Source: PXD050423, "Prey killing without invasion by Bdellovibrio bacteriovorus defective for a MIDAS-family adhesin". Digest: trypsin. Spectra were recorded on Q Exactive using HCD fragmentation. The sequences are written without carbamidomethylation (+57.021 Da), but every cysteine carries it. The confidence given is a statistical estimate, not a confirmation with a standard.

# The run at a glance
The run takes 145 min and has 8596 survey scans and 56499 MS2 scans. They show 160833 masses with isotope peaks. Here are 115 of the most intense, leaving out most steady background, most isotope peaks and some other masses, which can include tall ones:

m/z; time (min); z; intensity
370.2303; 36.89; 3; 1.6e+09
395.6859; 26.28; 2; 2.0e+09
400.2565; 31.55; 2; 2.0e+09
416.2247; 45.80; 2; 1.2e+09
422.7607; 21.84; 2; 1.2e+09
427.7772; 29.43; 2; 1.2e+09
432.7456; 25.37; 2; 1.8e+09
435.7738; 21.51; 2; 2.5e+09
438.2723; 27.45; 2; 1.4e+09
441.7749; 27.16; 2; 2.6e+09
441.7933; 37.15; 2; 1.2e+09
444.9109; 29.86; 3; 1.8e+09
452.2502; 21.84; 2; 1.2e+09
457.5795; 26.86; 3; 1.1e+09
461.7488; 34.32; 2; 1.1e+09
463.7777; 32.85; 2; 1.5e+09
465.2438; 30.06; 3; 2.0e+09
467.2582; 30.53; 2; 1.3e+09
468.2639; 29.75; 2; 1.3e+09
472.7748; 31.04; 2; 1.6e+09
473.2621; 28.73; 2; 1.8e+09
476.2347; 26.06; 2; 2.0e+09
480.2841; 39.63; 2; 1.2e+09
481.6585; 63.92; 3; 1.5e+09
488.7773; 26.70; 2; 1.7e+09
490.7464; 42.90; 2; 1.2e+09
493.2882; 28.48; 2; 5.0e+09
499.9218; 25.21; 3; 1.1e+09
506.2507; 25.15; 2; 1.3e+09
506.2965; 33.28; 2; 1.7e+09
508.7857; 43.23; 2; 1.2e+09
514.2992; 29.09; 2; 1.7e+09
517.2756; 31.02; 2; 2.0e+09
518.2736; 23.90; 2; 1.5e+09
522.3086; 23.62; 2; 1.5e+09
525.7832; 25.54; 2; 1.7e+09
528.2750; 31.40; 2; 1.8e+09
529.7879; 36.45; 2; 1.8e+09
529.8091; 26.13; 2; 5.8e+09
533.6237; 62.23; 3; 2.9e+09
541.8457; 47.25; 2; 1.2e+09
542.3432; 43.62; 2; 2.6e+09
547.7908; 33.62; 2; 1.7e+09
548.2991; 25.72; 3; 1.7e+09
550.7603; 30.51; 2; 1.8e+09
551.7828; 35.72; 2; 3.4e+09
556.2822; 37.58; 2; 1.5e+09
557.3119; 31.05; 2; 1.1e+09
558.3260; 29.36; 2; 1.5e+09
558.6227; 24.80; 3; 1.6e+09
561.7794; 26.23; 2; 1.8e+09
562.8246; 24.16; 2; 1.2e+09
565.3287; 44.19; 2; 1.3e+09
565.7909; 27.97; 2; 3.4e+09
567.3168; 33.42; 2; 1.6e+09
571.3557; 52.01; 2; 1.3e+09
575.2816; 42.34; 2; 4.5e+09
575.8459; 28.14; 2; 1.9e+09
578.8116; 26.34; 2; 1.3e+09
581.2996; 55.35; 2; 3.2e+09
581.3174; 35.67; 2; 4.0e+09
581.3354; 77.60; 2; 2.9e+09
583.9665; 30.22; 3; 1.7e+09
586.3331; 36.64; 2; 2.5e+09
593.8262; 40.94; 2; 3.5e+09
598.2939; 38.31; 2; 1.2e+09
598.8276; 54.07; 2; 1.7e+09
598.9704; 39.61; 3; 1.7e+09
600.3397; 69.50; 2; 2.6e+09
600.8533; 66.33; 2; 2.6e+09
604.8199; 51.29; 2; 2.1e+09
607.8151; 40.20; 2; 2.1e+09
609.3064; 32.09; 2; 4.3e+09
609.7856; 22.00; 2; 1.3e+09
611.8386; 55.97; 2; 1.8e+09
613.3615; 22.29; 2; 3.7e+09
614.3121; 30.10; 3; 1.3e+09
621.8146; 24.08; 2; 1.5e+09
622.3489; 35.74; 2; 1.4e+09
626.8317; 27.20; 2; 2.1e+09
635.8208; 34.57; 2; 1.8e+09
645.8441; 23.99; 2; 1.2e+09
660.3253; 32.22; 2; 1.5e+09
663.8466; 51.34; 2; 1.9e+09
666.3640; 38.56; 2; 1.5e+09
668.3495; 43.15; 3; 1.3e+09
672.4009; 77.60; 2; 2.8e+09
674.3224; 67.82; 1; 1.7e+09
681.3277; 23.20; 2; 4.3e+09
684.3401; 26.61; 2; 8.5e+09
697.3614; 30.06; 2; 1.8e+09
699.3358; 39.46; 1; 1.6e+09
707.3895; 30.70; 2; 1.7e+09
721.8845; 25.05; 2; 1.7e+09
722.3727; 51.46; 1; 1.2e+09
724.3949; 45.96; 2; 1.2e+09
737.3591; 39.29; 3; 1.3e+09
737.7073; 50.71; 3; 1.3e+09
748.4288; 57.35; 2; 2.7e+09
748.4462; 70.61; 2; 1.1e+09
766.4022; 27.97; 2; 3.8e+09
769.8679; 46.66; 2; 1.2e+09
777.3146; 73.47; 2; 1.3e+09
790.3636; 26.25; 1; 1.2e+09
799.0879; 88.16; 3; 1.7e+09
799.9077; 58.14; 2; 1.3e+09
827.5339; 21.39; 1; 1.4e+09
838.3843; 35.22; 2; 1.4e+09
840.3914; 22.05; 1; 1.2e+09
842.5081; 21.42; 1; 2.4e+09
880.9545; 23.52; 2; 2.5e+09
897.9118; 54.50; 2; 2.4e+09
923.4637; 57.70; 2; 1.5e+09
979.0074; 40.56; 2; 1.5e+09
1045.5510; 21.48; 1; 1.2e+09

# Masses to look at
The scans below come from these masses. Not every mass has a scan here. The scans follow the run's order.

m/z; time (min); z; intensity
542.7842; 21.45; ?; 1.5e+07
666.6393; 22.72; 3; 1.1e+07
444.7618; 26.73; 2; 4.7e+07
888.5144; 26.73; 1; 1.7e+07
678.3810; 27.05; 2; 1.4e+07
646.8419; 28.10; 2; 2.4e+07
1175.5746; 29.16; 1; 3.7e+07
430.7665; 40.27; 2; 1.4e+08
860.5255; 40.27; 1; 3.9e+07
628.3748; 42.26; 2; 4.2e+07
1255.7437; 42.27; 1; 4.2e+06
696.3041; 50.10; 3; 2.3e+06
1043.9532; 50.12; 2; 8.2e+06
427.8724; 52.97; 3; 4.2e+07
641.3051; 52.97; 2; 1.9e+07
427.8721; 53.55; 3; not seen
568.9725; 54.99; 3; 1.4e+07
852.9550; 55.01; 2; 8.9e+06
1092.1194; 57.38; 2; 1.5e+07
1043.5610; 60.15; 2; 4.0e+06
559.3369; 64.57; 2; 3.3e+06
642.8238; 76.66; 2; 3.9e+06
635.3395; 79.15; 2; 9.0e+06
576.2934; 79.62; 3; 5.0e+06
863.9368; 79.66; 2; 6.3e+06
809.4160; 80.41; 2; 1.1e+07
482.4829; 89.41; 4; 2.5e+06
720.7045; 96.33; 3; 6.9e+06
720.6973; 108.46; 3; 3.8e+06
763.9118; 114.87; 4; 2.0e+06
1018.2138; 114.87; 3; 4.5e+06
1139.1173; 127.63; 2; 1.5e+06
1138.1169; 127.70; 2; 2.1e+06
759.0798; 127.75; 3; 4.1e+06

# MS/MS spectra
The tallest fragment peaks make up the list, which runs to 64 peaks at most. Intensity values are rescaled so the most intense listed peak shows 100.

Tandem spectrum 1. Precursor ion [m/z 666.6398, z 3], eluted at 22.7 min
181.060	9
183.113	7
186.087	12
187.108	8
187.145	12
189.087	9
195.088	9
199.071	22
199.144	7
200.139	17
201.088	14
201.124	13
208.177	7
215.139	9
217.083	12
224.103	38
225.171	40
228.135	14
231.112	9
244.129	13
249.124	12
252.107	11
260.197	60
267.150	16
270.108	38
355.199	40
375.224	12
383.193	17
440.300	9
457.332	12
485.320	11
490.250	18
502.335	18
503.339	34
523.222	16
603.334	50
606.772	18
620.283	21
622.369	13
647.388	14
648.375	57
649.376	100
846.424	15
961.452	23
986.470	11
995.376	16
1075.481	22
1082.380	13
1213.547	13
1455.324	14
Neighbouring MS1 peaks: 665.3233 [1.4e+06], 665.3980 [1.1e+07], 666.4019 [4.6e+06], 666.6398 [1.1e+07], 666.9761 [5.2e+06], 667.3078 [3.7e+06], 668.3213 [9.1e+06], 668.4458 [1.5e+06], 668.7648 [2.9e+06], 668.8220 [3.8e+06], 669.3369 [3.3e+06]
Proposed sequence: ESAIANAEHNDGADIDDLK, probability 99%
Peak annotations: 260.197 y2 +LK | 375.224 y3 +D | 490.250 y4 +D | 603.334 y5 +I | 846.424 y8 +GAD | 961.452 y9 +D | 1075.481 y10 +N | 606.772 y11++ +H | 217.083 b2 +ES | 199.071 b2-H2O | 270.108 b3-H2O | 383.193 b4-H2O | 189.087 a2

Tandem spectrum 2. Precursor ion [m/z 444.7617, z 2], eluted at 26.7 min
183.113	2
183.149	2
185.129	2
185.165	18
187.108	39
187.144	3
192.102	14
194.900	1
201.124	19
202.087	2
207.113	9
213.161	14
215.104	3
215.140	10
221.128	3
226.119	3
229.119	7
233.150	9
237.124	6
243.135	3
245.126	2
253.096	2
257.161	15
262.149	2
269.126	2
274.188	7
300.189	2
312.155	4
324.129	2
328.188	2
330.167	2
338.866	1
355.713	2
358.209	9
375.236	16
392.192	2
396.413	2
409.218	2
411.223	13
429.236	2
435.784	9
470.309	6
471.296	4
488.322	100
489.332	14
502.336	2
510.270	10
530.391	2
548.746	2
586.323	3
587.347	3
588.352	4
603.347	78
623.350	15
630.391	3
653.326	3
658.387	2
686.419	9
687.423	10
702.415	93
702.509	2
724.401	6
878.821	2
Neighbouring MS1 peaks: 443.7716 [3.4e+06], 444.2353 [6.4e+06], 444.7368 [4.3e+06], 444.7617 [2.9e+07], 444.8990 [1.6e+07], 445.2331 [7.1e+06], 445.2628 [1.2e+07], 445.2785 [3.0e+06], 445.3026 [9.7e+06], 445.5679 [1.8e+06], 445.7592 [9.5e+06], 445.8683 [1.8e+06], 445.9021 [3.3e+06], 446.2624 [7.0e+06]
Proposed sequence: SVVDLTVR, probability 99%
Peak annotations: 274.188 y2 +VR | 375.236 y3 +T | 488.322 y4 +L | 603.347 y5 +D | 702.415 y6 +V | 187.108 b2 +SV | 257.161 y2-NH3 | 358.209 y3-NH3 | 470.309 y4-H2O | 471.296 y4-NH3 | 586.323 y5-NH3 | 183.113 internal TV-H2O | 187.144 internal LT-CO | 201.124 internal TV | 215.104 internal VD | 215.140 internal LT | 229.119 internal DL | 312.155 internal DLT-H2O | 328.188 internal VDL | 330.167 internal DLT | 429.236 internal VDLT

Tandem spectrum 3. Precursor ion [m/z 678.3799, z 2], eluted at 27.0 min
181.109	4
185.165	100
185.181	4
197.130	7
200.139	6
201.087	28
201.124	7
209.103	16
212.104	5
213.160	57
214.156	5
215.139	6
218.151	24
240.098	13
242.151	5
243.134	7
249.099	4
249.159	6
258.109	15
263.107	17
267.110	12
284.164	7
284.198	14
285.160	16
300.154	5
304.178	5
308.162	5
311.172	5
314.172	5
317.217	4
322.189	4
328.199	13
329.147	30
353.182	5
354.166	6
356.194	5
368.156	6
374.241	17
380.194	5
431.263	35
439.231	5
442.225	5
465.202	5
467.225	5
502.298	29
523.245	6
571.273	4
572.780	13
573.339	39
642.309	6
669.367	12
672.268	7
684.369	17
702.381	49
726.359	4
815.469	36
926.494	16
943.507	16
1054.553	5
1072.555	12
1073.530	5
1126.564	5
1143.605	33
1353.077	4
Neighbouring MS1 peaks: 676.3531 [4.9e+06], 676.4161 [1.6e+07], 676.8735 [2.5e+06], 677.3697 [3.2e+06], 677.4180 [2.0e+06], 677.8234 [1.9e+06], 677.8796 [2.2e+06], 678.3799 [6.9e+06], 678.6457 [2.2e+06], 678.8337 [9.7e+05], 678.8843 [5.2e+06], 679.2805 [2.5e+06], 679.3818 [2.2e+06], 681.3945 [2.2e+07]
Proposed sequence: LVAEQIEAAGGVAK, probability 99%
Peak annotations: 218.151 y2 +AK | 317.217 y3 +V | 374.241 y4 +G | 431.263 y5 +G | 502.298 y6 +A | 573.339 y7 +A | 702.381 y8 +E | 815.469 y9 +I | 1072.555 y11 +EQ | 1143.605 y12 +A | 213.160 b2 +LV | 284.198 b3 +A | 200.139 y2-H2O | 201.124 y2-NH3 | 684.369 y8-H2O | 926.494 y10-NH3 | 1054.553 y11-H2O | 1126.564 y12-NH3 | 185.165 a2 | 201.087 internal AE | 214.156 internal QI-CO | 215.139 internal IE-CO | 240.098 internal EQ-H2O | 242.151 internal QI | 243.134 internal IE | 258.109 internal EQ | 300.154 internal VAE | 314.172 internal IEA | 329.147 internal AEQ

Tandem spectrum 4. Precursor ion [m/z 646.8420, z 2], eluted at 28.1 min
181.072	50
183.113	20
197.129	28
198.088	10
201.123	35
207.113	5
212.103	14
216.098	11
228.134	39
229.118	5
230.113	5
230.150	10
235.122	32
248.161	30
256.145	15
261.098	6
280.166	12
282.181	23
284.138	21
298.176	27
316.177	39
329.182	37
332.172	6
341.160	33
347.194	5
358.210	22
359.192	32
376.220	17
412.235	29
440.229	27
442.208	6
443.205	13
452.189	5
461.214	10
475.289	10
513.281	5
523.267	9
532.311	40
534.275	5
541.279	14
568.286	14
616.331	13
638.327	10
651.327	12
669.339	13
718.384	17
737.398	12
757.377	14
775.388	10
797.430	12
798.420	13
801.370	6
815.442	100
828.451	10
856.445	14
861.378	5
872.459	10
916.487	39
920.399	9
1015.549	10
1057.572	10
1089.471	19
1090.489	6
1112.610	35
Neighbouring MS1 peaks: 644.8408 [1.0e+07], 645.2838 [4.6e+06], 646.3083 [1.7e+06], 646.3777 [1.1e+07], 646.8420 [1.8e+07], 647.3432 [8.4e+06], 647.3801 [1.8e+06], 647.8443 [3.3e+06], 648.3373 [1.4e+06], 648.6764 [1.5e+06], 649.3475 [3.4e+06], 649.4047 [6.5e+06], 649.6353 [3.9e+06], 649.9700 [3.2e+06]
Proposed sequence: (carb)-HPVTPWGVQTK, probability 90%
Peak annotations: 248.161 y2 +TK | 376.220 y3 +Q | 475.289 y4 +V | 532.311 y5 +G | 718.384 y6 +W | 815.442 y7 +P | 916.487 y8 +T | 1015.549 y9 +V | 1112.610 y10 +P | 181.072 b1 +(carb)-H | 523.267 b9++ | 230.150 y2-H2O | 358.210 y3-H2O | 359.192 y3-NH3 | 797.430 y7-H2O | 798.420 y7-NH3 | 638.327 precursor-NH3++ | 280.166 internal PVT-H2O | 298.176 internal PVT | 329.182 internal VQT | 341.160 internal PWG | 440.229 internal PWGV | 442.208 internal TPWG | 568.286 internal PWGVQ | 669.339 internal PWGVQT

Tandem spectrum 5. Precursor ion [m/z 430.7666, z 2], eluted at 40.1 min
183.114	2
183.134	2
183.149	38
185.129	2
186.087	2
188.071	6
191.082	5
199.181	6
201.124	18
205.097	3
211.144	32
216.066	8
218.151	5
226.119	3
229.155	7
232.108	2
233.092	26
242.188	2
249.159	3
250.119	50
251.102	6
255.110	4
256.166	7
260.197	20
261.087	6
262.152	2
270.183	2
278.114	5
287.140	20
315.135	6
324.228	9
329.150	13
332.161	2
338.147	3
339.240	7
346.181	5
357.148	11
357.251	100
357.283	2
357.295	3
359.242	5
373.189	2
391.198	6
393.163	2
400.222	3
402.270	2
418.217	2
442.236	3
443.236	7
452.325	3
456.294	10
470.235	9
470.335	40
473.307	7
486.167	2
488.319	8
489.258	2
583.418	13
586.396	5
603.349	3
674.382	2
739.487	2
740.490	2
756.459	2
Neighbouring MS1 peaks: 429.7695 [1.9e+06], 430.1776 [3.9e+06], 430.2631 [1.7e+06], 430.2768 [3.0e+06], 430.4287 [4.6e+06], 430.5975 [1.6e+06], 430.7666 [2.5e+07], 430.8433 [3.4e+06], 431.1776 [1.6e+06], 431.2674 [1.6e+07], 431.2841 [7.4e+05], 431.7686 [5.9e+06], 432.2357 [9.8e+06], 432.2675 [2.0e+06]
Proposed sequence: NYLLPLK, probability 90%
Peak annotations: 260.197 y2 +LK | 357.251 y3 +P | 470.335 y4 +L | 583.418 y5 +L | 278.114 b2 +NY | 391.198 b3 +L | 242.188 y2-H2O | 339.240 y3-H2O | 452.325 y4-H2O | 261.087 b2-NH3 | 373.189 b3-H2O | 250.119 a2 | 183.149 internal LP-CO | 211.144 internal LP | 324.228 internal LLP

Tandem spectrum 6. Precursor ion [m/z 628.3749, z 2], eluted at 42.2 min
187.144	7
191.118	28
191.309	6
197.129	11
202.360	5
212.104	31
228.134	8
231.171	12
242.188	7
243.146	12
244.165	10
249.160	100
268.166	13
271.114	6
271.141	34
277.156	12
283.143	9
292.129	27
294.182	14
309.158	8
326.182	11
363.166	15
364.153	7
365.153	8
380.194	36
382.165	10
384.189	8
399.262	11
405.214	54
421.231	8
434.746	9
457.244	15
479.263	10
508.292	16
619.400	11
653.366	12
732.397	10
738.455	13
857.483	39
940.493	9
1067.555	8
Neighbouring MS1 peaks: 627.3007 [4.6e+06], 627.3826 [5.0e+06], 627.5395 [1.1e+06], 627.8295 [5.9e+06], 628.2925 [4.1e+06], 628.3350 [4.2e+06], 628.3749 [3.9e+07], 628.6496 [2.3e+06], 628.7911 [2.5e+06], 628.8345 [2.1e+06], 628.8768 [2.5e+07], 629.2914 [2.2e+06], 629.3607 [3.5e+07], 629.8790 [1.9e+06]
Proposed sequence: IYQLKPNPAVL, probability 98%
Peak annotations: 231.171 y2 +VL | 399.262 y4 +PA | 738.455 y7 +KPN | 277.156 b2 +IY | 405.214 b3 +Q | 857.483 b7 | 249.160 a2 | 268.166 internal PAV | 283.143 internal NPA | 309.158 internal PNP | 380.194 internal PNPA | 479.263 internal PNPAV

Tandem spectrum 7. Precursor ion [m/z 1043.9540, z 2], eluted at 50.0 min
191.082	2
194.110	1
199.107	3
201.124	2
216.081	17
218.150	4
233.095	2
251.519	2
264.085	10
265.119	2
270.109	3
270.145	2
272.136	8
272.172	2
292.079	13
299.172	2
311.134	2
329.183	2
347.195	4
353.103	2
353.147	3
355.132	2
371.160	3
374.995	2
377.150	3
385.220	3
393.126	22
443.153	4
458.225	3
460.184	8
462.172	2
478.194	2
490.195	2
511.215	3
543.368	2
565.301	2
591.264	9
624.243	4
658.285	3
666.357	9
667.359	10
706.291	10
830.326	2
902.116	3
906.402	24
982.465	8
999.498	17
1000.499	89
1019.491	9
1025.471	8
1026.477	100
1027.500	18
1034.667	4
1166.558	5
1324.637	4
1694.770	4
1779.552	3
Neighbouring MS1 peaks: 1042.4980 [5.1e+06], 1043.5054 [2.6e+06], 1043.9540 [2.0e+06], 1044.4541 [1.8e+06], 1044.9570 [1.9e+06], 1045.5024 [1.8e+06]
Proposed sequence: CMTPASDGTFISIDDEEAK, probability 99%
Peak annotations: 218.150 y2 +AK | 347.195 y3 +E | 591.264 y5 +DE | 706.291 y6 +D | 906.402 y8 +SI | 1019.491 y9 +I | 1166.558 y10 +F | 1324.637 y12 +GT | 1694.770 y16 | 292.079 b2 +CM | 393.126 b3 +T | 201.124 y2-NH3 | 329.183 y3-H2O | 458.225 y4-H2O | 264.085 a2 | 270.145 internal TPA | 371.160 internal PASD

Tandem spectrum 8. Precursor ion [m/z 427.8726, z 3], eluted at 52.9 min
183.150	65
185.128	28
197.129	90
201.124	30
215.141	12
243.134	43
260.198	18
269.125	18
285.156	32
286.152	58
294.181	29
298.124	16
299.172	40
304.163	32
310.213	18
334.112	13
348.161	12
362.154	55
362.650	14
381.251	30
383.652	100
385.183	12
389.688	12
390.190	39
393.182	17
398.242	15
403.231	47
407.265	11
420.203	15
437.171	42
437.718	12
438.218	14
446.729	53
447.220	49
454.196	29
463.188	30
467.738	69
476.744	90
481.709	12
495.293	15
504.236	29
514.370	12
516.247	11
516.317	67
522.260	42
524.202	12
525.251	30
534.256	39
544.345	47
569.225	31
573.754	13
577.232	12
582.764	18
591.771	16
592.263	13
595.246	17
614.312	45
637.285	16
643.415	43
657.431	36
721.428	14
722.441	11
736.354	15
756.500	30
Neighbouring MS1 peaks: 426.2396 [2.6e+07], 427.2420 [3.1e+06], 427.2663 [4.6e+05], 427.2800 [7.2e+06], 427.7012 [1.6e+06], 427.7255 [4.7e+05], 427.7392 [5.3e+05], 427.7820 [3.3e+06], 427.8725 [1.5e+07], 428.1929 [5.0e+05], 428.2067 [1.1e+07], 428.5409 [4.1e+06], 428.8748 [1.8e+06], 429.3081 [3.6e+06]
Proposed sequence: VDDLAVDLVER plus a calcium ion in place of two protons (+37.947 Da), site not determined, probability 90%
Peak annotations: 304.163 y2 +ER | 403.231 y3 +V | 516.317 y4 +L | 420.203 y7++ +AVD(ca) | 476.744 y8++ +L | 534.256 y9++ +D | 591.771 y10++ +D | 286.152 y2-H2O | 467.738 y8-H2O++ | 525.251 y9-H2O++ | 582.764 y10-H2O++ | 437.171 internal LAVD(ca)

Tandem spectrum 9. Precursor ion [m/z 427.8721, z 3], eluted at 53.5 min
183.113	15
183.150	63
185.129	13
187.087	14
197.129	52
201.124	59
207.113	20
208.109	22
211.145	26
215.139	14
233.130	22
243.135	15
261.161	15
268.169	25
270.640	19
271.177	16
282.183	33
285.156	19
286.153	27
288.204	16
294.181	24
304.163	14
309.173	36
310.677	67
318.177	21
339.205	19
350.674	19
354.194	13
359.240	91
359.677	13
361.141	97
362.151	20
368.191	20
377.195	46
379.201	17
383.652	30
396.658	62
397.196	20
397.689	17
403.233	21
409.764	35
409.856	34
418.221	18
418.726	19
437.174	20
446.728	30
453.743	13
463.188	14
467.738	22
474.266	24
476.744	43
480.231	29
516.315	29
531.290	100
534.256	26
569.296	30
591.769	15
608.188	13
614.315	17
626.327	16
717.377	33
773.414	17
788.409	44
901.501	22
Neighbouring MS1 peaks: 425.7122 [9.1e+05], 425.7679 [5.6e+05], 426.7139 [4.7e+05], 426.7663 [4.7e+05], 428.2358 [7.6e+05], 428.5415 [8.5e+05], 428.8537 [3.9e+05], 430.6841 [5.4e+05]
Proposed sequence: VDDLAVDLVER, carrying a calcium ion in place of two protons (+37.947 Da) at an undetermined site, probability 40%
Peak annotations: 304.163 y2 +ER | 403.233 y3 +V | 516.315 y4 +L | 476.744 y8++ | 534.256 y9++ +D | 591.769 y10++ +D | 286.153 y2-H2O | 467.738 y8-H2O++

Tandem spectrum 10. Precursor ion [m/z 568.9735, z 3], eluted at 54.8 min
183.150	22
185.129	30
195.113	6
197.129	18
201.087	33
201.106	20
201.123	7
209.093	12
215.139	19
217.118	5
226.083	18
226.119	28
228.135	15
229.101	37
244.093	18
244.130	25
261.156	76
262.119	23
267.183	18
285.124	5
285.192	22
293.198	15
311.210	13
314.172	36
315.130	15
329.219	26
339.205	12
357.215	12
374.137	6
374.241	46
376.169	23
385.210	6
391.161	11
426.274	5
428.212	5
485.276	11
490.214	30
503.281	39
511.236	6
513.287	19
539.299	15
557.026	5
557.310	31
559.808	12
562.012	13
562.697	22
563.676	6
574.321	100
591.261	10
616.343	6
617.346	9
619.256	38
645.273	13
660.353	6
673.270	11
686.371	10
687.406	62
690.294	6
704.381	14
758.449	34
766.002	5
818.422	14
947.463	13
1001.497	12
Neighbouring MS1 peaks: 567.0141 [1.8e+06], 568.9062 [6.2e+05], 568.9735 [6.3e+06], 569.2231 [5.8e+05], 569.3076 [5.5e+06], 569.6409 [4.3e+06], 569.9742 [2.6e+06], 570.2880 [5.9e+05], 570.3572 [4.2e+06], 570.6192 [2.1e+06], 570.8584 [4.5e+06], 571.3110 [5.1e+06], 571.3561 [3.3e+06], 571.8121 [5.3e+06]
Proposed sequence: KTVPMFNEALAELNK, probability 99%
Peak annotations: 261.156 y2 +NK | 374.241 y3 +L | 503.281 y4 +E | 574.321 y5 +A | 687.406 y6 +L | 758.449 y7 +A | 329.219 b3 +KTV | 426.274 b4 +P | 557.310 b5 +M | 704.381 b6 +F | 818.422 b7 +N | 947.463 b8 +E | 244.130 y2-NH3 | 357.215 y3-NH3 | 485.276 y4-H2O | 311.210 b3-H2O | 539.299 b5-H2O | 686.371 b6-H2O | 185.129 internal AL | 197.129 internal VP | 201.087 internal EA | 201.106 internal PM-CO | 201.123 internal TV | 226.083 internal NE-H2O | 228.135 internal LN | 229.101 internal PM | 244.093 internal NE | 262.119 internal FN | 314.172 internal EAL | 315.130 internal NEA | 376.169 internal PMF | 385.210 internal EALA | 391.161 internal FNE | 428.212 internal NEAL | 490.214 internal PMFN | 619.256 internal PMFNE | 690.294 internal PMFNEA

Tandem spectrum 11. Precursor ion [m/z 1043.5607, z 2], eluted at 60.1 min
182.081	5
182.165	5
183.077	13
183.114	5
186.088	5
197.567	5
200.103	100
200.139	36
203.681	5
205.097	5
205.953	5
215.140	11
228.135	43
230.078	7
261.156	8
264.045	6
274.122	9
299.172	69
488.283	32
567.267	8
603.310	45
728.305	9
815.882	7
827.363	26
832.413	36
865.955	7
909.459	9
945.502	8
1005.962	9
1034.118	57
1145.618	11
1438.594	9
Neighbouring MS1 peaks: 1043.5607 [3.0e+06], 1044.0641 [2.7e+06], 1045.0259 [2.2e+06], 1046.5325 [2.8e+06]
Proposed sequence: AQVINTNSLSLITQN(deam)NINK, probability 90%
Peak annotations: 261.156 y2 +NK | 488.283 y4 +NI | 603.310 y5 +N(deam) | 832.413 y7 +TQ | 945.502 y8 +I | 1145.618 y10 +SL | 200.103 b2 +AQ | 299.172 b3 +V | 183.077 b2-NH3 | 200.139 internal QV-CO | 215.140 internal IT | 228.135 internal QV | 230.078 internal N(deam)N

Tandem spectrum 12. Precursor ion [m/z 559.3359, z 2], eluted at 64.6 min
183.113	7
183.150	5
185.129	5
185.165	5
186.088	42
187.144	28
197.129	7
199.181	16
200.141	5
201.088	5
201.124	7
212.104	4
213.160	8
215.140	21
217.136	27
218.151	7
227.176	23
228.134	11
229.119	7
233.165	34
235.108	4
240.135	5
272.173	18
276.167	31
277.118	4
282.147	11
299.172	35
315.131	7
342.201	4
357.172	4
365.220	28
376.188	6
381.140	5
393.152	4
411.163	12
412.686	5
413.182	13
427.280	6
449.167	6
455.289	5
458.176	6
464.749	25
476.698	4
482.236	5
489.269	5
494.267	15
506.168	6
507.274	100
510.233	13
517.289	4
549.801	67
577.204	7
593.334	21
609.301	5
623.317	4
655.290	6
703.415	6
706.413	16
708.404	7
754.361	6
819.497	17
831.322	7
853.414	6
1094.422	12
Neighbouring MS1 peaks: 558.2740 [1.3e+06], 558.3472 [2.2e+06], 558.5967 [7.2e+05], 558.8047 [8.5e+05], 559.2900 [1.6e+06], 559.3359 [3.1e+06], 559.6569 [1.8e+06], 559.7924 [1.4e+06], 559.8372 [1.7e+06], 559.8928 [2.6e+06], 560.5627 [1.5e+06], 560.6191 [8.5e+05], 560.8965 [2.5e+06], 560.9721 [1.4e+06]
Proposed sequence: NAILIVEFAK, probability 99%
Peak annotations: 218.151 y2 +AK | 365.220 y3 +F | 494.267 y4 +E | 593.334 y5 +V | 706.413 y6 +I | 819.497 y7 +L | 186.088 b2 +NA | 299.172 b3 +I | 200.141 y2-H2O | 201.124 y2-NH3 | 282.147 b3-NH3 | 342.201 internal IVE | 376.188 internal VEF | 455.289 internal LIVE | 489.269 internal IVEF

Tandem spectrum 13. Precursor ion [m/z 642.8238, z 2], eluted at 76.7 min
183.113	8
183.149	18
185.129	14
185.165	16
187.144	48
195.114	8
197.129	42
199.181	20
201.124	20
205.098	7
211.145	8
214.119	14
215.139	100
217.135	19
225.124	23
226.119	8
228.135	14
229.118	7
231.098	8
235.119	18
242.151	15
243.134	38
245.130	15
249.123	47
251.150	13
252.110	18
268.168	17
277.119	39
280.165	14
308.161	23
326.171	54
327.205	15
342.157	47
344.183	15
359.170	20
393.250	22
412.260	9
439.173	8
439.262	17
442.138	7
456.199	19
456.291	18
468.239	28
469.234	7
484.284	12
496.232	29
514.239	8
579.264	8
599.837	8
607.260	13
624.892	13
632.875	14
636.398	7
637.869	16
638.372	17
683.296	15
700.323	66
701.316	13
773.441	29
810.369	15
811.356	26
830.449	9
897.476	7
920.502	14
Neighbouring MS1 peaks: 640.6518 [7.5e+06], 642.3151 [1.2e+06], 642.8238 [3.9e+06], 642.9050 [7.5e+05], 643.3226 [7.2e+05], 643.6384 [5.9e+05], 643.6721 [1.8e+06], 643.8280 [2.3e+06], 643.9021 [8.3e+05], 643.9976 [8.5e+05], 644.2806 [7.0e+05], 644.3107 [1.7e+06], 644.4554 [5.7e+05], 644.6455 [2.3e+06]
Proposed sequence: ELTLQPFNHW, probability 99%
Peak annotations: 205.098 y1 +W | 342.157 y2 +H | 456.199 y3 +N | 700.323 y5 +PF | 243.134 b2 +EL | 344.183 b3 +T | 439.173 y3-NH3 | 683.296 y5-NH3 | 811.356 y6-NH3 | 225.124 b2-H2O | 326.171 b3-H2O | 439.262 b4-H2O | 215.139 a2 | 359.170 internal PFN | 496.232 internal PFNH

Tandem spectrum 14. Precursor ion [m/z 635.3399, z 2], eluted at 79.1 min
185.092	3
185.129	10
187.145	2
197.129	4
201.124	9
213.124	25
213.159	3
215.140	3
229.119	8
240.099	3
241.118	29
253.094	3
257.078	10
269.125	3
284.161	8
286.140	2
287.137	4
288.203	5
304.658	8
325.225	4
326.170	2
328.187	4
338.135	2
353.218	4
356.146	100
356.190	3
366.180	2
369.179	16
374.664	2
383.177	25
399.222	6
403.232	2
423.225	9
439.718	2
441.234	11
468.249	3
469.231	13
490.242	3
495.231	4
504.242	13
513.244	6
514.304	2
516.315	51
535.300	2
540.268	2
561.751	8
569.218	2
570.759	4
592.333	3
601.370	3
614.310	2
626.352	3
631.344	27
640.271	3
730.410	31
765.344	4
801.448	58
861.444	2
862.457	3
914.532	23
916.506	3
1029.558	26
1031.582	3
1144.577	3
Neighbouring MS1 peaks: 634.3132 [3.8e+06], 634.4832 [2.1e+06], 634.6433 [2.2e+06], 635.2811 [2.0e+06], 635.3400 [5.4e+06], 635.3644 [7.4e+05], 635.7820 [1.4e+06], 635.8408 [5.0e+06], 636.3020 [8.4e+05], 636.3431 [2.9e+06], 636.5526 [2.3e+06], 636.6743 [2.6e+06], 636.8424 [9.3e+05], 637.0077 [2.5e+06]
Proposed sequence: (+26)-VDDLAVDLVER, probability 90%
Peak annotations: 403.232 y3 +VER | 516.315 y4 +L | 631.344 y5 +D | 730.410 y6 +V | 801.448 y7 +A | 914.532 y8 +L | 1029.558 y9 +D | 1144.577 y10 +D | 241.118 b2 +(+26)-VD | 356.146 b3 +D | 469.231 b4 +L | 540.268 b5 +A | 287.137 y2-NH3 | 614.310 y5-NH3 | 338.135 b3-H2O | 213.124 a2 | 441.234 a4 | 185.129 internal LA | 201.124 internal DL-CO | 213.159 internal LV | 229.119 internal DL | 286.140 internal AVD | 328.187 internal VDL | 399.222 internal DLAV

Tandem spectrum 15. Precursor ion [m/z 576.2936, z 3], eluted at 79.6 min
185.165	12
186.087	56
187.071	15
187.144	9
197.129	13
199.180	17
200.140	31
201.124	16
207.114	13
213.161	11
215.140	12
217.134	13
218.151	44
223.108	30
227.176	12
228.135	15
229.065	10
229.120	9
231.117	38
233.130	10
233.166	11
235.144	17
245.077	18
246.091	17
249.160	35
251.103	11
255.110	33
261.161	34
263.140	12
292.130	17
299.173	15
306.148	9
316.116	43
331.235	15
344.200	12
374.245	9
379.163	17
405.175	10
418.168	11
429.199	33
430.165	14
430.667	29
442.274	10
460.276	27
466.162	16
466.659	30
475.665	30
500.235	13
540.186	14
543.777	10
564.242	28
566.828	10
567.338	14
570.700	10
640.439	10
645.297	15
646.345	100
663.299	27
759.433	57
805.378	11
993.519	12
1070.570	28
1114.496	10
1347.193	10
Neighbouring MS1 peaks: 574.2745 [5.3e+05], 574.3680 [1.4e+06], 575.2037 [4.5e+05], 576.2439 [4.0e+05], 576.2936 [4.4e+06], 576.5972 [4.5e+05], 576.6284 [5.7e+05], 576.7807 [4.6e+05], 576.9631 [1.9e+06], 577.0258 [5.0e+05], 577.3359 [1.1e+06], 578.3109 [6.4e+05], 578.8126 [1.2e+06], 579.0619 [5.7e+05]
Proposed sequence: NASYQVAAYLADEIAK, probability 99%
Peak annotations: 218.151 y2 +AK | 331.235 y3 +I | 460.276 y4 +E | 646.345 y6 +AD | 759.433 y7 +L | 993.519 y9 +AY | 186.087 b2 +NA | 564.242 b5 +SYQ | 663.299 b6 +V | 805.378 b8 +AA | 200.140 y2-H2O | 201.124 y2-NH3 | 442.274 y4-H2O | 255.110 b3-H2O | 418.168 b4-H2O | 645.297 b6-H2O | 299.173 internal QVA | 306.148 internal AAY | 316.116 internal ADE | 379.163 internal SYQ | 429.199 internal LADE

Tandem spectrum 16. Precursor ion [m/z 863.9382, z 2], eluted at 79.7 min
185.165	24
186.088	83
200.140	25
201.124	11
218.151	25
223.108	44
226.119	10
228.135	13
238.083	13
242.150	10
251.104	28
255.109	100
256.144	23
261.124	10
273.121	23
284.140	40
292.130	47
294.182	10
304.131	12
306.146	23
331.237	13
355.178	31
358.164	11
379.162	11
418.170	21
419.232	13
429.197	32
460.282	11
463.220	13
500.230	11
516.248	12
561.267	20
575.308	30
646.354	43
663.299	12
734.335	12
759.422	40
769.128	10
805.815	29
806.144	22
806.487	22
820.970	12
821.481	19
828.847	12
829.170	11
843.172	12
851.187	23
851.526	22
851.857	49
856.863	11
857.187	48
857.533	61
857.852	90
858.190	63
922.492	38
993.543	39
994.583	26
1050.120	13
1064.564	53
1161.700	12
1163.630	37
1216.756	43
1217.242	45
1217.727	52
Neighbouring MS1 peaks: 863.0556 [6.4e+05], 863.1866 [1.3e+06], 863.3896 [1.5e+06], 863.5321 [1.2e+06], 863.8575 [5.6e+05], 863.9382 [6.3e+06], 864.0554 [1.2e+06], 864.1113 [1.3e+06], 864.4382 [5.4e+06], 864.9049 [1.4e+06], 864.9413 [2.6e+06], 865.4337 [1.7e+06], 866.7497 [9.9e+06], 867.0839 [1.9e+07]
The same neutral mass as scan 15, at another charge and at about the same time. Recurring here: scan 15's b2, b6, y2, y3, y4 and y7.
Proposed sequence: NASYQVAAYLADEIAK, probability 99%
Peak annotations: 218.151 y2 +AK | 331.237 y3 +I | 460.282 y4 +E | 575.308 y5 +D | 759.422 y7 +LA | 922.492 y8 +Y | 993.543 y9 +A | 1064.564 y10 +A | 1163.630 y11 +V | 646.354 y12++ +Q | 186.088 b2 +NA | 273.121 b3 +S | 663.299 b6 +YQV | 734.335 b7 +A | 200.140 y2-H2O | 201.124 y2-NH3 | 255.109 b3-H2O | 418.170 b4-H2O | 242.150 internal VAA | 306.146 internal AAY | 358.164 internal DEI | 379.162 internal SYQ | 419.232 internal AAYL | 429.197 internal LADE | 463.220 internal YLAD

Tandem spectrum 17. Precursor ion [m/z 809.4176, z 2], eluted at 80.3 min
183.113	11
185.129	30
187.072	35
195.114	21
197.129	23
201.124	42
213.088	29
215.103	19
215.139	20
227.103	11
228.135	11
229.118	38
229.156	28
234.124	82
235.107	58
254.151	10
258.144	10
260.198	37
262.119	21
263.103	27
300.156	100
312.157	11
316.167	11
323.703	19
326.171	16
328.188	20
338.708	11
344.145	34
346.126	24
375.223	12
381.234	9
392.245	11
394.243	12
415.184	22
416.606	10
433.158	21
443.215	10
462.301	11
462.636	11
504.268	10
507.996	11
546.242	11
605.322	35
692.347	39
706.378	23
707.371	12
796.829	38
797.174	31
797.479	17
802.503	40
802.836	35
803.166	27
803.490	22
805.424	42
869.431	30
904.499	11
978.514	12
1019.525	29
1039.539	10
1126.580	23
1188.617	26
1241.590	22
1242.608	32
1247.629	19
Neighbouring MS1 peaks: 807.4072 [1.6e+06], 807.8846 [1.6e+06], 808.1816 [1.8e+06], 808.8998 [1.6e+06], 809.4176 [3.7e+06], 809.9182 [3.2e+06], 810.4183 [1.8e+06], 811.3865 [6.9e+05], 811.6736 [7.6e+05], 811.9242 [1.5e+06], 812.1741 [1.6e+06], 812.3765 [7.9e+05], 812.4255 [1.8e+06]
Proposed sequence: ADLADLDVLSTEDLK, probability 99%
Peak annotations: 260.198 y2 +LK | 375.223 y3 +D | 504.268 y4 +E | 605.322 y5 +T | 692.347 y6 +S | 805.424 y7 +L | 904.499 y8 +V | 1019.525 y9 +D | 1247.629 y11 +DL | 187.072 b2 +AD | 300.156 b3 +L | 707.371 y13-H2O++ | 328.188 internal LDV | 344.145 internal DLD | 346.126 internal TED | 415.184 internal DLAD | 433.158 internal STED | 443.215 internal DLDV

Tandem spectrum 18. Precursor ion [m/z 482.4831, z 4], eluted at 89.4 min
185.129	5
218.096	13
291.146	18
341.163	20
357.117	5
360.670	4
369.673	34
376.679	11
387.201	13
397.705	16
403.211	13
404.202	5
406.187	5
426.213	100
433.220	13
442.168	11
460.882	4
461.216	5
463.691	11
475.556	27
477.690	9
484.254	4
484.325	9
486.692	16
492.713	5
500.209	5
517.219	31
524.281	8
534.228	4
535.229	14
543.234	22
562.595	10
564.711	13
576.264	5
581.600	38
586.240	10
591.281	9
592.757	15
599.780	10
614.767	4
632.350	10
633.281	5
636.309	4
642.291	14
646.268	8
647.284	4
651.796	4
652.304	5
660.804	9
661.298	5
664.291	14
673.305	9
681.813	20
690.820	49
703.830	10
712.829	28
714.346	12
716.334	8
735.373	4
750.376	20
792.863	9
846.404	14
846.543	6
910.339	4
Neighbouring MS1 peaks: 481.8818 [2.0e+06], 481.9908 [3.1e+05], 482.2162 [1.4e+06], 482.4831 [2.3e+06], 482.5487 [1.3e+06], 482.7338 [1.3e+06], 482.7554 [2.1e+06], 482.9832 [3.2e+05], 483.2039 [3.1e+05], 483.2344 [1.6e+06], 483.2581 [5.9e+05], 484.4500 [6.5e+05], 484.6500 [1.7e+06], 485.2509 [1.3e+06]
Proposed sequence: ALGGGFPVGALLATEECAR and a calcium ion in place of two protons (+37.947 Da), position not fixed by the fragments, probability 40%
Peak annotations: 406.187 y3 +CAR | 535.229 y4 +E | 614.767 y11++ | 712.829 y13++ +PV | 185.129 b2 +AL | 517.219 y4-H2O | 703.830 y13-H2O++

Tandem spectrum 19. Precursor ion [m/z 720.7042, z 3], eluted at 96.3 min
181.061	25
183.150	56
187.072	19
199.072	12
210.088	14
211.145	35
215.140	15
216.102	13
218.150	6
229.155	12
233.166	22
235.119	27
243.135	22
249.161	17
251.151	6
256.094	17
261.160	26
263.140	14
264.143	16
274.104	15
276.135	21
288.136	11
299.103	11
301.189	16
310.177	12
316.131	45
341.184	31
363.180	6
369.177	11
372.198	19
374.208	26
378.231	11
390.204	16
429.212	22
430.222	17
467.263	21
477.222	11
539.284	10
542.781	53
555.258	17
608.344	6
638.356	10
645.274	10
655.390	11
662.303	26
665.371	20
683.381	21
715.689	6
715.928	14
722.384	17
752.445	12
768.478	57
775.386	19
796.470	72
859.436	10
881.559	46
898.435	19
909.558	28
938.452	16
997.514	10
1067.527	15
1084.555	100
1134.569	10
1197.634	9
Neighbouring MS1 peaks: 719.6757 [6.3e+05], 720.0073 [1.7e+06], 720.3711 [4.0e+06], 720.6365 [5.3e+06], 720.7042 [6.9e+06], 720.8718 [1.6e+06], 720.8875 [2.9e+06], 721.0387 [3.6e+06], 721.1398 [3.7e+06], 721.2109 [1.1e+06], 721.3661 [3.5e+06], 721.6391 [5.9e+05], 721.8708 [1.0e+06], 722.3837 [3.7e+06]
Proposed sequence: ESGIWELFIPGAHNGQLYK picked at isotope +1, probability 90%
Peak annotations: 310.177 y2 +YK | 608.344 y5 +GQL | 722.384 y6 +N | 859.436 y7 +H | 430.222 y7++ | 1084.555 y10 +PGA | 542.781 y10++ | 1197.634 y11 +I | 274.104 b3 +ESG | 1067.527 y10-NH3 | 199.072 b2-H2O | 256.094 b3-H2O | 369.177 b4-H2O | 555.258 b5-H2O | 363.180 internal PGAH | 390.204 internal ELF | 429.212 internal IWE | 477.222 internal PGAHN

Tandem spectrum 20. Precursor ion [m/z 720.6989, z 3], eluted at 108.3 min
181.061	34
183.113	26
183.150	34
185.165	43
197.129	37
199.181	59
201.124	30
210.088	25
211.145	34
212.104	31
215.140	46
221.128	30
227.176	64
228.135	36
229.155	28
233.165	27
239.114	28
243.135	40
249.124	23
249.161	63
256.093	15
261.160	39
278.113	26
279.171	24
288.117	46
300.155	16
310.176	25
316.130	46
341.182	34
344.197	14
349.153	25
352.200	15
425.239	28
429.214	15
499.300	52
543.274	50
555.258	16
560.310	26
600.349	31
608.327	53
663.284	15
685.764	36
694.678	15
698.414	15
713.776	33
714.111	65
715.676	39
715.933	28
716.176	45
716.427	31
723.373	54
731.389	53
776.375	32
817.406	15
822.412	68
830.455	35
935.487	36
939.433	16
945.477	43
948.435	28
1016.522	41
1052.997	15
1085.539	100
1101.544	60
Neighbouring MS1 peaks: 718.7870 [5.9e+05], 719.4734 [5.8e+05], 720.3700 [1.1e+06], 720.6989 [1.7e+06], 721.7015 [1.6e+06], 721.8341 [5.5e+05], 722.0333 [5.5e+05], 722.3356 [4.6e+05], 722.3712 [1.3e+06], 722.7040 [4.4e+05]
Proposed sequence: ESGIWELFIPGAHN(deam)GQLYK, probability 55%
Peak annotations: 310.176 y2 +YK | 723.373 y6 | 1085.539 y10 | 543.274 y10++ | 935.487 y16-NH3++ | 256.093 b3-H2O | 555.258 b5-H2O

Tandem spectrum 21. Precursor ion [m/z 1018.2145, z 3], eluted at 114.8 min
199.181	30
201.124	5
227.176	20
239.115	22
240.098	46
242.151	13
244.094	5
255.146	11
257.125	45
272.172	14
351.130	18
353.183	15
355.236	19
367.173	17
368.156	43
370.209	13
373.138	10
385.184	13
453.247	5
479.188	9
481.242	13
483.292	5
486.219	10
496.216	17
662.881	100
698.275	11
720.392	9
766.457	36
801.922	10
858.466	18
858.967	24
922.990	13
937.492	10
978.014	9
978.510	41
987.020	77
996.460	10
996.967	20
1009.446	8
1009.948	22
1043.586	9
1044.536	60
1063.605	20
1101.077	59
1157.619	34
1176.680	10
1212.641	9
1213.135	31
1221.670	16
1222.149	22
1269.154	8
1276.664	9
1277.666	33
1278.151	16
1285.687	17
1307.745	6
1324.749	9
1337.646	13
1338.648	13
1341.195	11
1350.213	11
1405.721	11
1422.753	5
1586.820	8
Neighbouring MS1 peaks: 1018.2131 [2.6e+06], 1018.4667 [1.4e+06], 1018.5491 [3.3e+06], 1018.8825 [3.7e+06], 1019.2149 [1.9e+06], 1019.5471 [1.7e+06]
Proposed sequence: LLQQQQIIDQELYDMLSARPLGVQPR, probability 99%
Peak annotations: 272.172 y2 +PR | 766.457 y7 | 1324.749 y12 | 662.881 y12++ | 720.392 y13++ +D | 801.922 y14++ +Y | 858.466 y15++ +L | 922.990 y16++ +E | 987.020 y17++ +Q | 1044.536 y18++ +D | 1101.077 y19++ +I | 1157.619 y20++ +I | 1285.687 y22++ +QQ | 227.176 b2 +LL | 355.236 b3 +Q | 483.292 b4 +Q | 1277.666 b22++ | 255.146 y2-NH3 | 1063.605 y10-NH3 | 1176.680 y11-NH3 | 1307.745 y12-NH3 | 1422.753 y13-NH3 | 978.014 y17-H2O++ | 978.510 y17-NH3++ | 1212.641 y21-H2O++ | 1213.135 y21-NH3++ | 1276.664 y22-H2O++ | 1341.195 y23-NH3++ | 1269.154 b22-NH3++ | 199.181 a2 | 201.124 internal LS | 242.151 internal LQ | 244.094 internal DQ | 257.125 internal QQ | 370.209 internal LQQ | 373.138 internal DQE | 385.184 internal QQQ | 486.219 internal IDQE | 858.967 y15++ isotope

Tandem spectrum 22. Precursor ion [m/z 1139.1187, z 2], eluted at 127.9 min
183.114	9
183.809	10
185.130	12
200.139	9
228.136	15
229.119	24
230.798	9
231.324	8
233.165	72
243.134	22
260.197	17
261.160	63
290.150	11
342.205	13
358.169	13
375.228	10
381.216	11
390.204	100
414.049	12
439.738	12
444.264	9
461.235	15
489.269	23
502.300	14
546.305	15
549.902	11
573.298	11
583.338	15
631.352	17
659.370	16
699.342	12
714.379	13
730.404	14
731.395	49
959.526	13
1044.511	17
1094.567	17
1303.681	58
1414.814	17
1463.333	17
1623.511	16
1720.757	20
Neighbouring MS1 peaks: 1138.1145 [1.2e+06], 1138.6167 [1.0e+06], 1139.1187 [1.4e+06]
Proposed sequence: FIEVVAALEPTFGGINLEDIK picked at isotope +2, probability 90%
Peak annotations: 260.197 y2 +IK | 375.228 y3 +D | 731.395 y6 +NLE | 1303.681 y12 | 261.160 b2 +FI | 390.204 b3 +E | 489.269 b4 +V | 659.370 b6 +VA | 730.404 b7 +A | 714.379 y6-NH3 | 233.165 a2 | 185.130 internal AL | 200.139 internal IN-CO | 228.136 internal IN | 229.119 internal EV | 243.134 internal IE | 342.205 internal IEV

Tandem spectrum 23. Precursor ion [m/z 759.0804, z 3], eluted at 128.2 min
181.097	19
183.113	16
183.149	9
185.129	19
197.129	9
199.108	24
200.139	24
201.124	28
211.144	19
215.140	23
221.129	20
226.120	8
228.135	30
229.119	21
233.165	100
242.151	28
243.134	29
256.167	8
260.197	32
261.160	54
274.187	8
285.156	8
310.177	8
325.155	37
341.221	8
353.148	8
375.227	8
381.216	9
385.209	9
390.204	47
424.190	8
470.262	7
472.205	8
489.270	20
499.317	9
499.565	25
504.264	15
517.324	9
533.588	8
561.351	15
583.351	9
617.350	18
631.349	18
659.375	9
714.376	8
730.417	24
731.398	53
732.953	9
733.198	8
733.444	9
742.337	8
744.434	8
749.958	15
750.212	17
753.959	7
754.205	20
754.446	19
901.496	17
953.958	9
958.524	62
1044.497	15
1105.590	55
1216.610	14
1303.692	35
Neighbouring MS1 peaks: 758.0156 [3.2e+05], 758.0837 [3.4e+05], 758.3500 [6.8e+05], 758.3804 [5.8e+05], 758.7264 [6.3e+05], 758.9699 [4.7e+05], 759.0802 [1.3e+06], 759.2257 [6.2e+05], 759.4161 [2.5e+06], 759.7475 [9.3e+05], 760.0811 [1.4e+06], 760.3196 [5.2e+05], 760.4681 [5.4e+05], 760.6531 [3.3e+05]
Proposed sequence: FIEVVAALEPTFGGINLEDIK, probability 99%
Peak annotations: 260.197 y2 +IK | 375.227 y3 +D | 504.264 y4 +E | 617.350 y5 +L | 731.398 y6 +N | 901.496 y8 +GI | 958.524 y9 +G | 1105.590 y10 +F | 1303.692 y12 +PT | 261.160 b2 +FI | 390.204 b3 +E | 489.270 b4 +V | 659.375 b6 +VA | 730.417 b7 +A | 714.376 y6-NH3 | 233.165 a2 | 181.097 internal PT-H2O | 185.129 internal AL | 199.108 internal PT | 200.139 internal IN-CO | 201.124 internal EV-CO | 215.140 internal IE-CO | 228.135 internal IN | 229.119 internal EV | 242.151 internal VAA | 243.134 internal IE | 256.167 internal AAL | 285.156 internal GIN | 341.221 internal INL | 385.209 internal AALE | 470.262 internal INLE | 472.205 internal NLED

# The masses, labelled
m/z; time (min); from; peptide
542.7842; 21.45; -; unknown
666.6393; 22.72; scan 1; ESAIANAEHNDGADIDDLK
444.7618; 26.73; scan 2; SVVDLTVR
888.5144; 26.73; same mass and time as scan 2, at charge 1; SVVDLTVR
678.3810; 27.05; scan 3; LVAEQIEAAGGVAK
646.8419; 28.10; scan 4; (carb)-HPVTPWGVQTK
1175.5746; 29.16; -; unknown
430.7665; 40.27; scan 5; NYLLPLK
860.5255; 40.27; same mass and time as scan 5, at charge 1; NYLLPLK
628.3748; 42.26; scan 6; IYQLKPNPAVL
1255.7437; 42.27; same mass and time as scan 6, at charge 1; IYQLKPNPAVL
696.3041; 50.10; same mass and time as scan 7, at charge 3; CMTPASDGTFISIDDEEAK
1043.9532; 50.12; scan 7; CMTPASDGTFISIDDEEAK
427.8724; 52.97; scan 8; VDDLAVDLVER and a calcium ion in place of two protons (+37.947 Da), position not fixed by the fragments
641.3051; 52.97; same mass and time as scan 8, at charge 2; VDDLAVDLVER plus a calcium ion in place of two protons (+37.947 Da), site not determined
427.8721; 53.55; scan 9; VDDLAVDLVER plus a calcium ion in place of two protons (+37.947 Da), site not determined (only a guess)
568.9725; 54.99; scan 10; KTVPMFNEALAELNK
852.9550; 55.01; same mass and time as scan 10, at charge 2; KTVPMFNEALAELNK
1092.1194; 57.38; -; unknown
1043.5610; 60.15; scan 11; AQVINTNSLSLITQN(deam)NINK
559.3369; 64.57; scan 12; NAILIVEFAK
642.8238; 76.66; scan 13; ELTLQPFNHW
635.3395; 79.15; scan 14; (+26)-VDDLAVDLVER
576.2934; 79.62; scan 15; NASYQVAAYLADEIAK
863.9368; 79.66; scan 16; NASYQVAAYLADEIAK
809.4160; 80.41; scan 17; ADLADLDVLSTEDLK
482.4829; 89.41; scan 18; ALGGGFPVGALLATEECAR plus a calcium ion in place of two protons (+37.947 Da), site not determined (only a guess)
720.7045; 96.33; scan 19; ESGIWELFIPGAHNGQLYK picked at isotope +1
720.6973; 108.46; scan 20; ESGIWELFIPGAHN(deam)GQLYK (uncertain)
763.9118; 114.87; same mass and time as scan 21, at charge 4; LLQQQQIIDQELYDMLSARPLGVQPR
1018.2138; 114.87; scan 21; LLQQQQIIDQELYDMLSARPLGVQPR
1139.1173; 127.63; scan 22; FIEVVAALEPTFGGINLEDIK picked at isotope +2
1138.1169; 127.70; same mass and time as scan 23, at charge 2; FIEVVAALEPTFGGINLEDIK
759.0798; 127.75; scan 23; FIEVVAALEPTFGGINLEDIK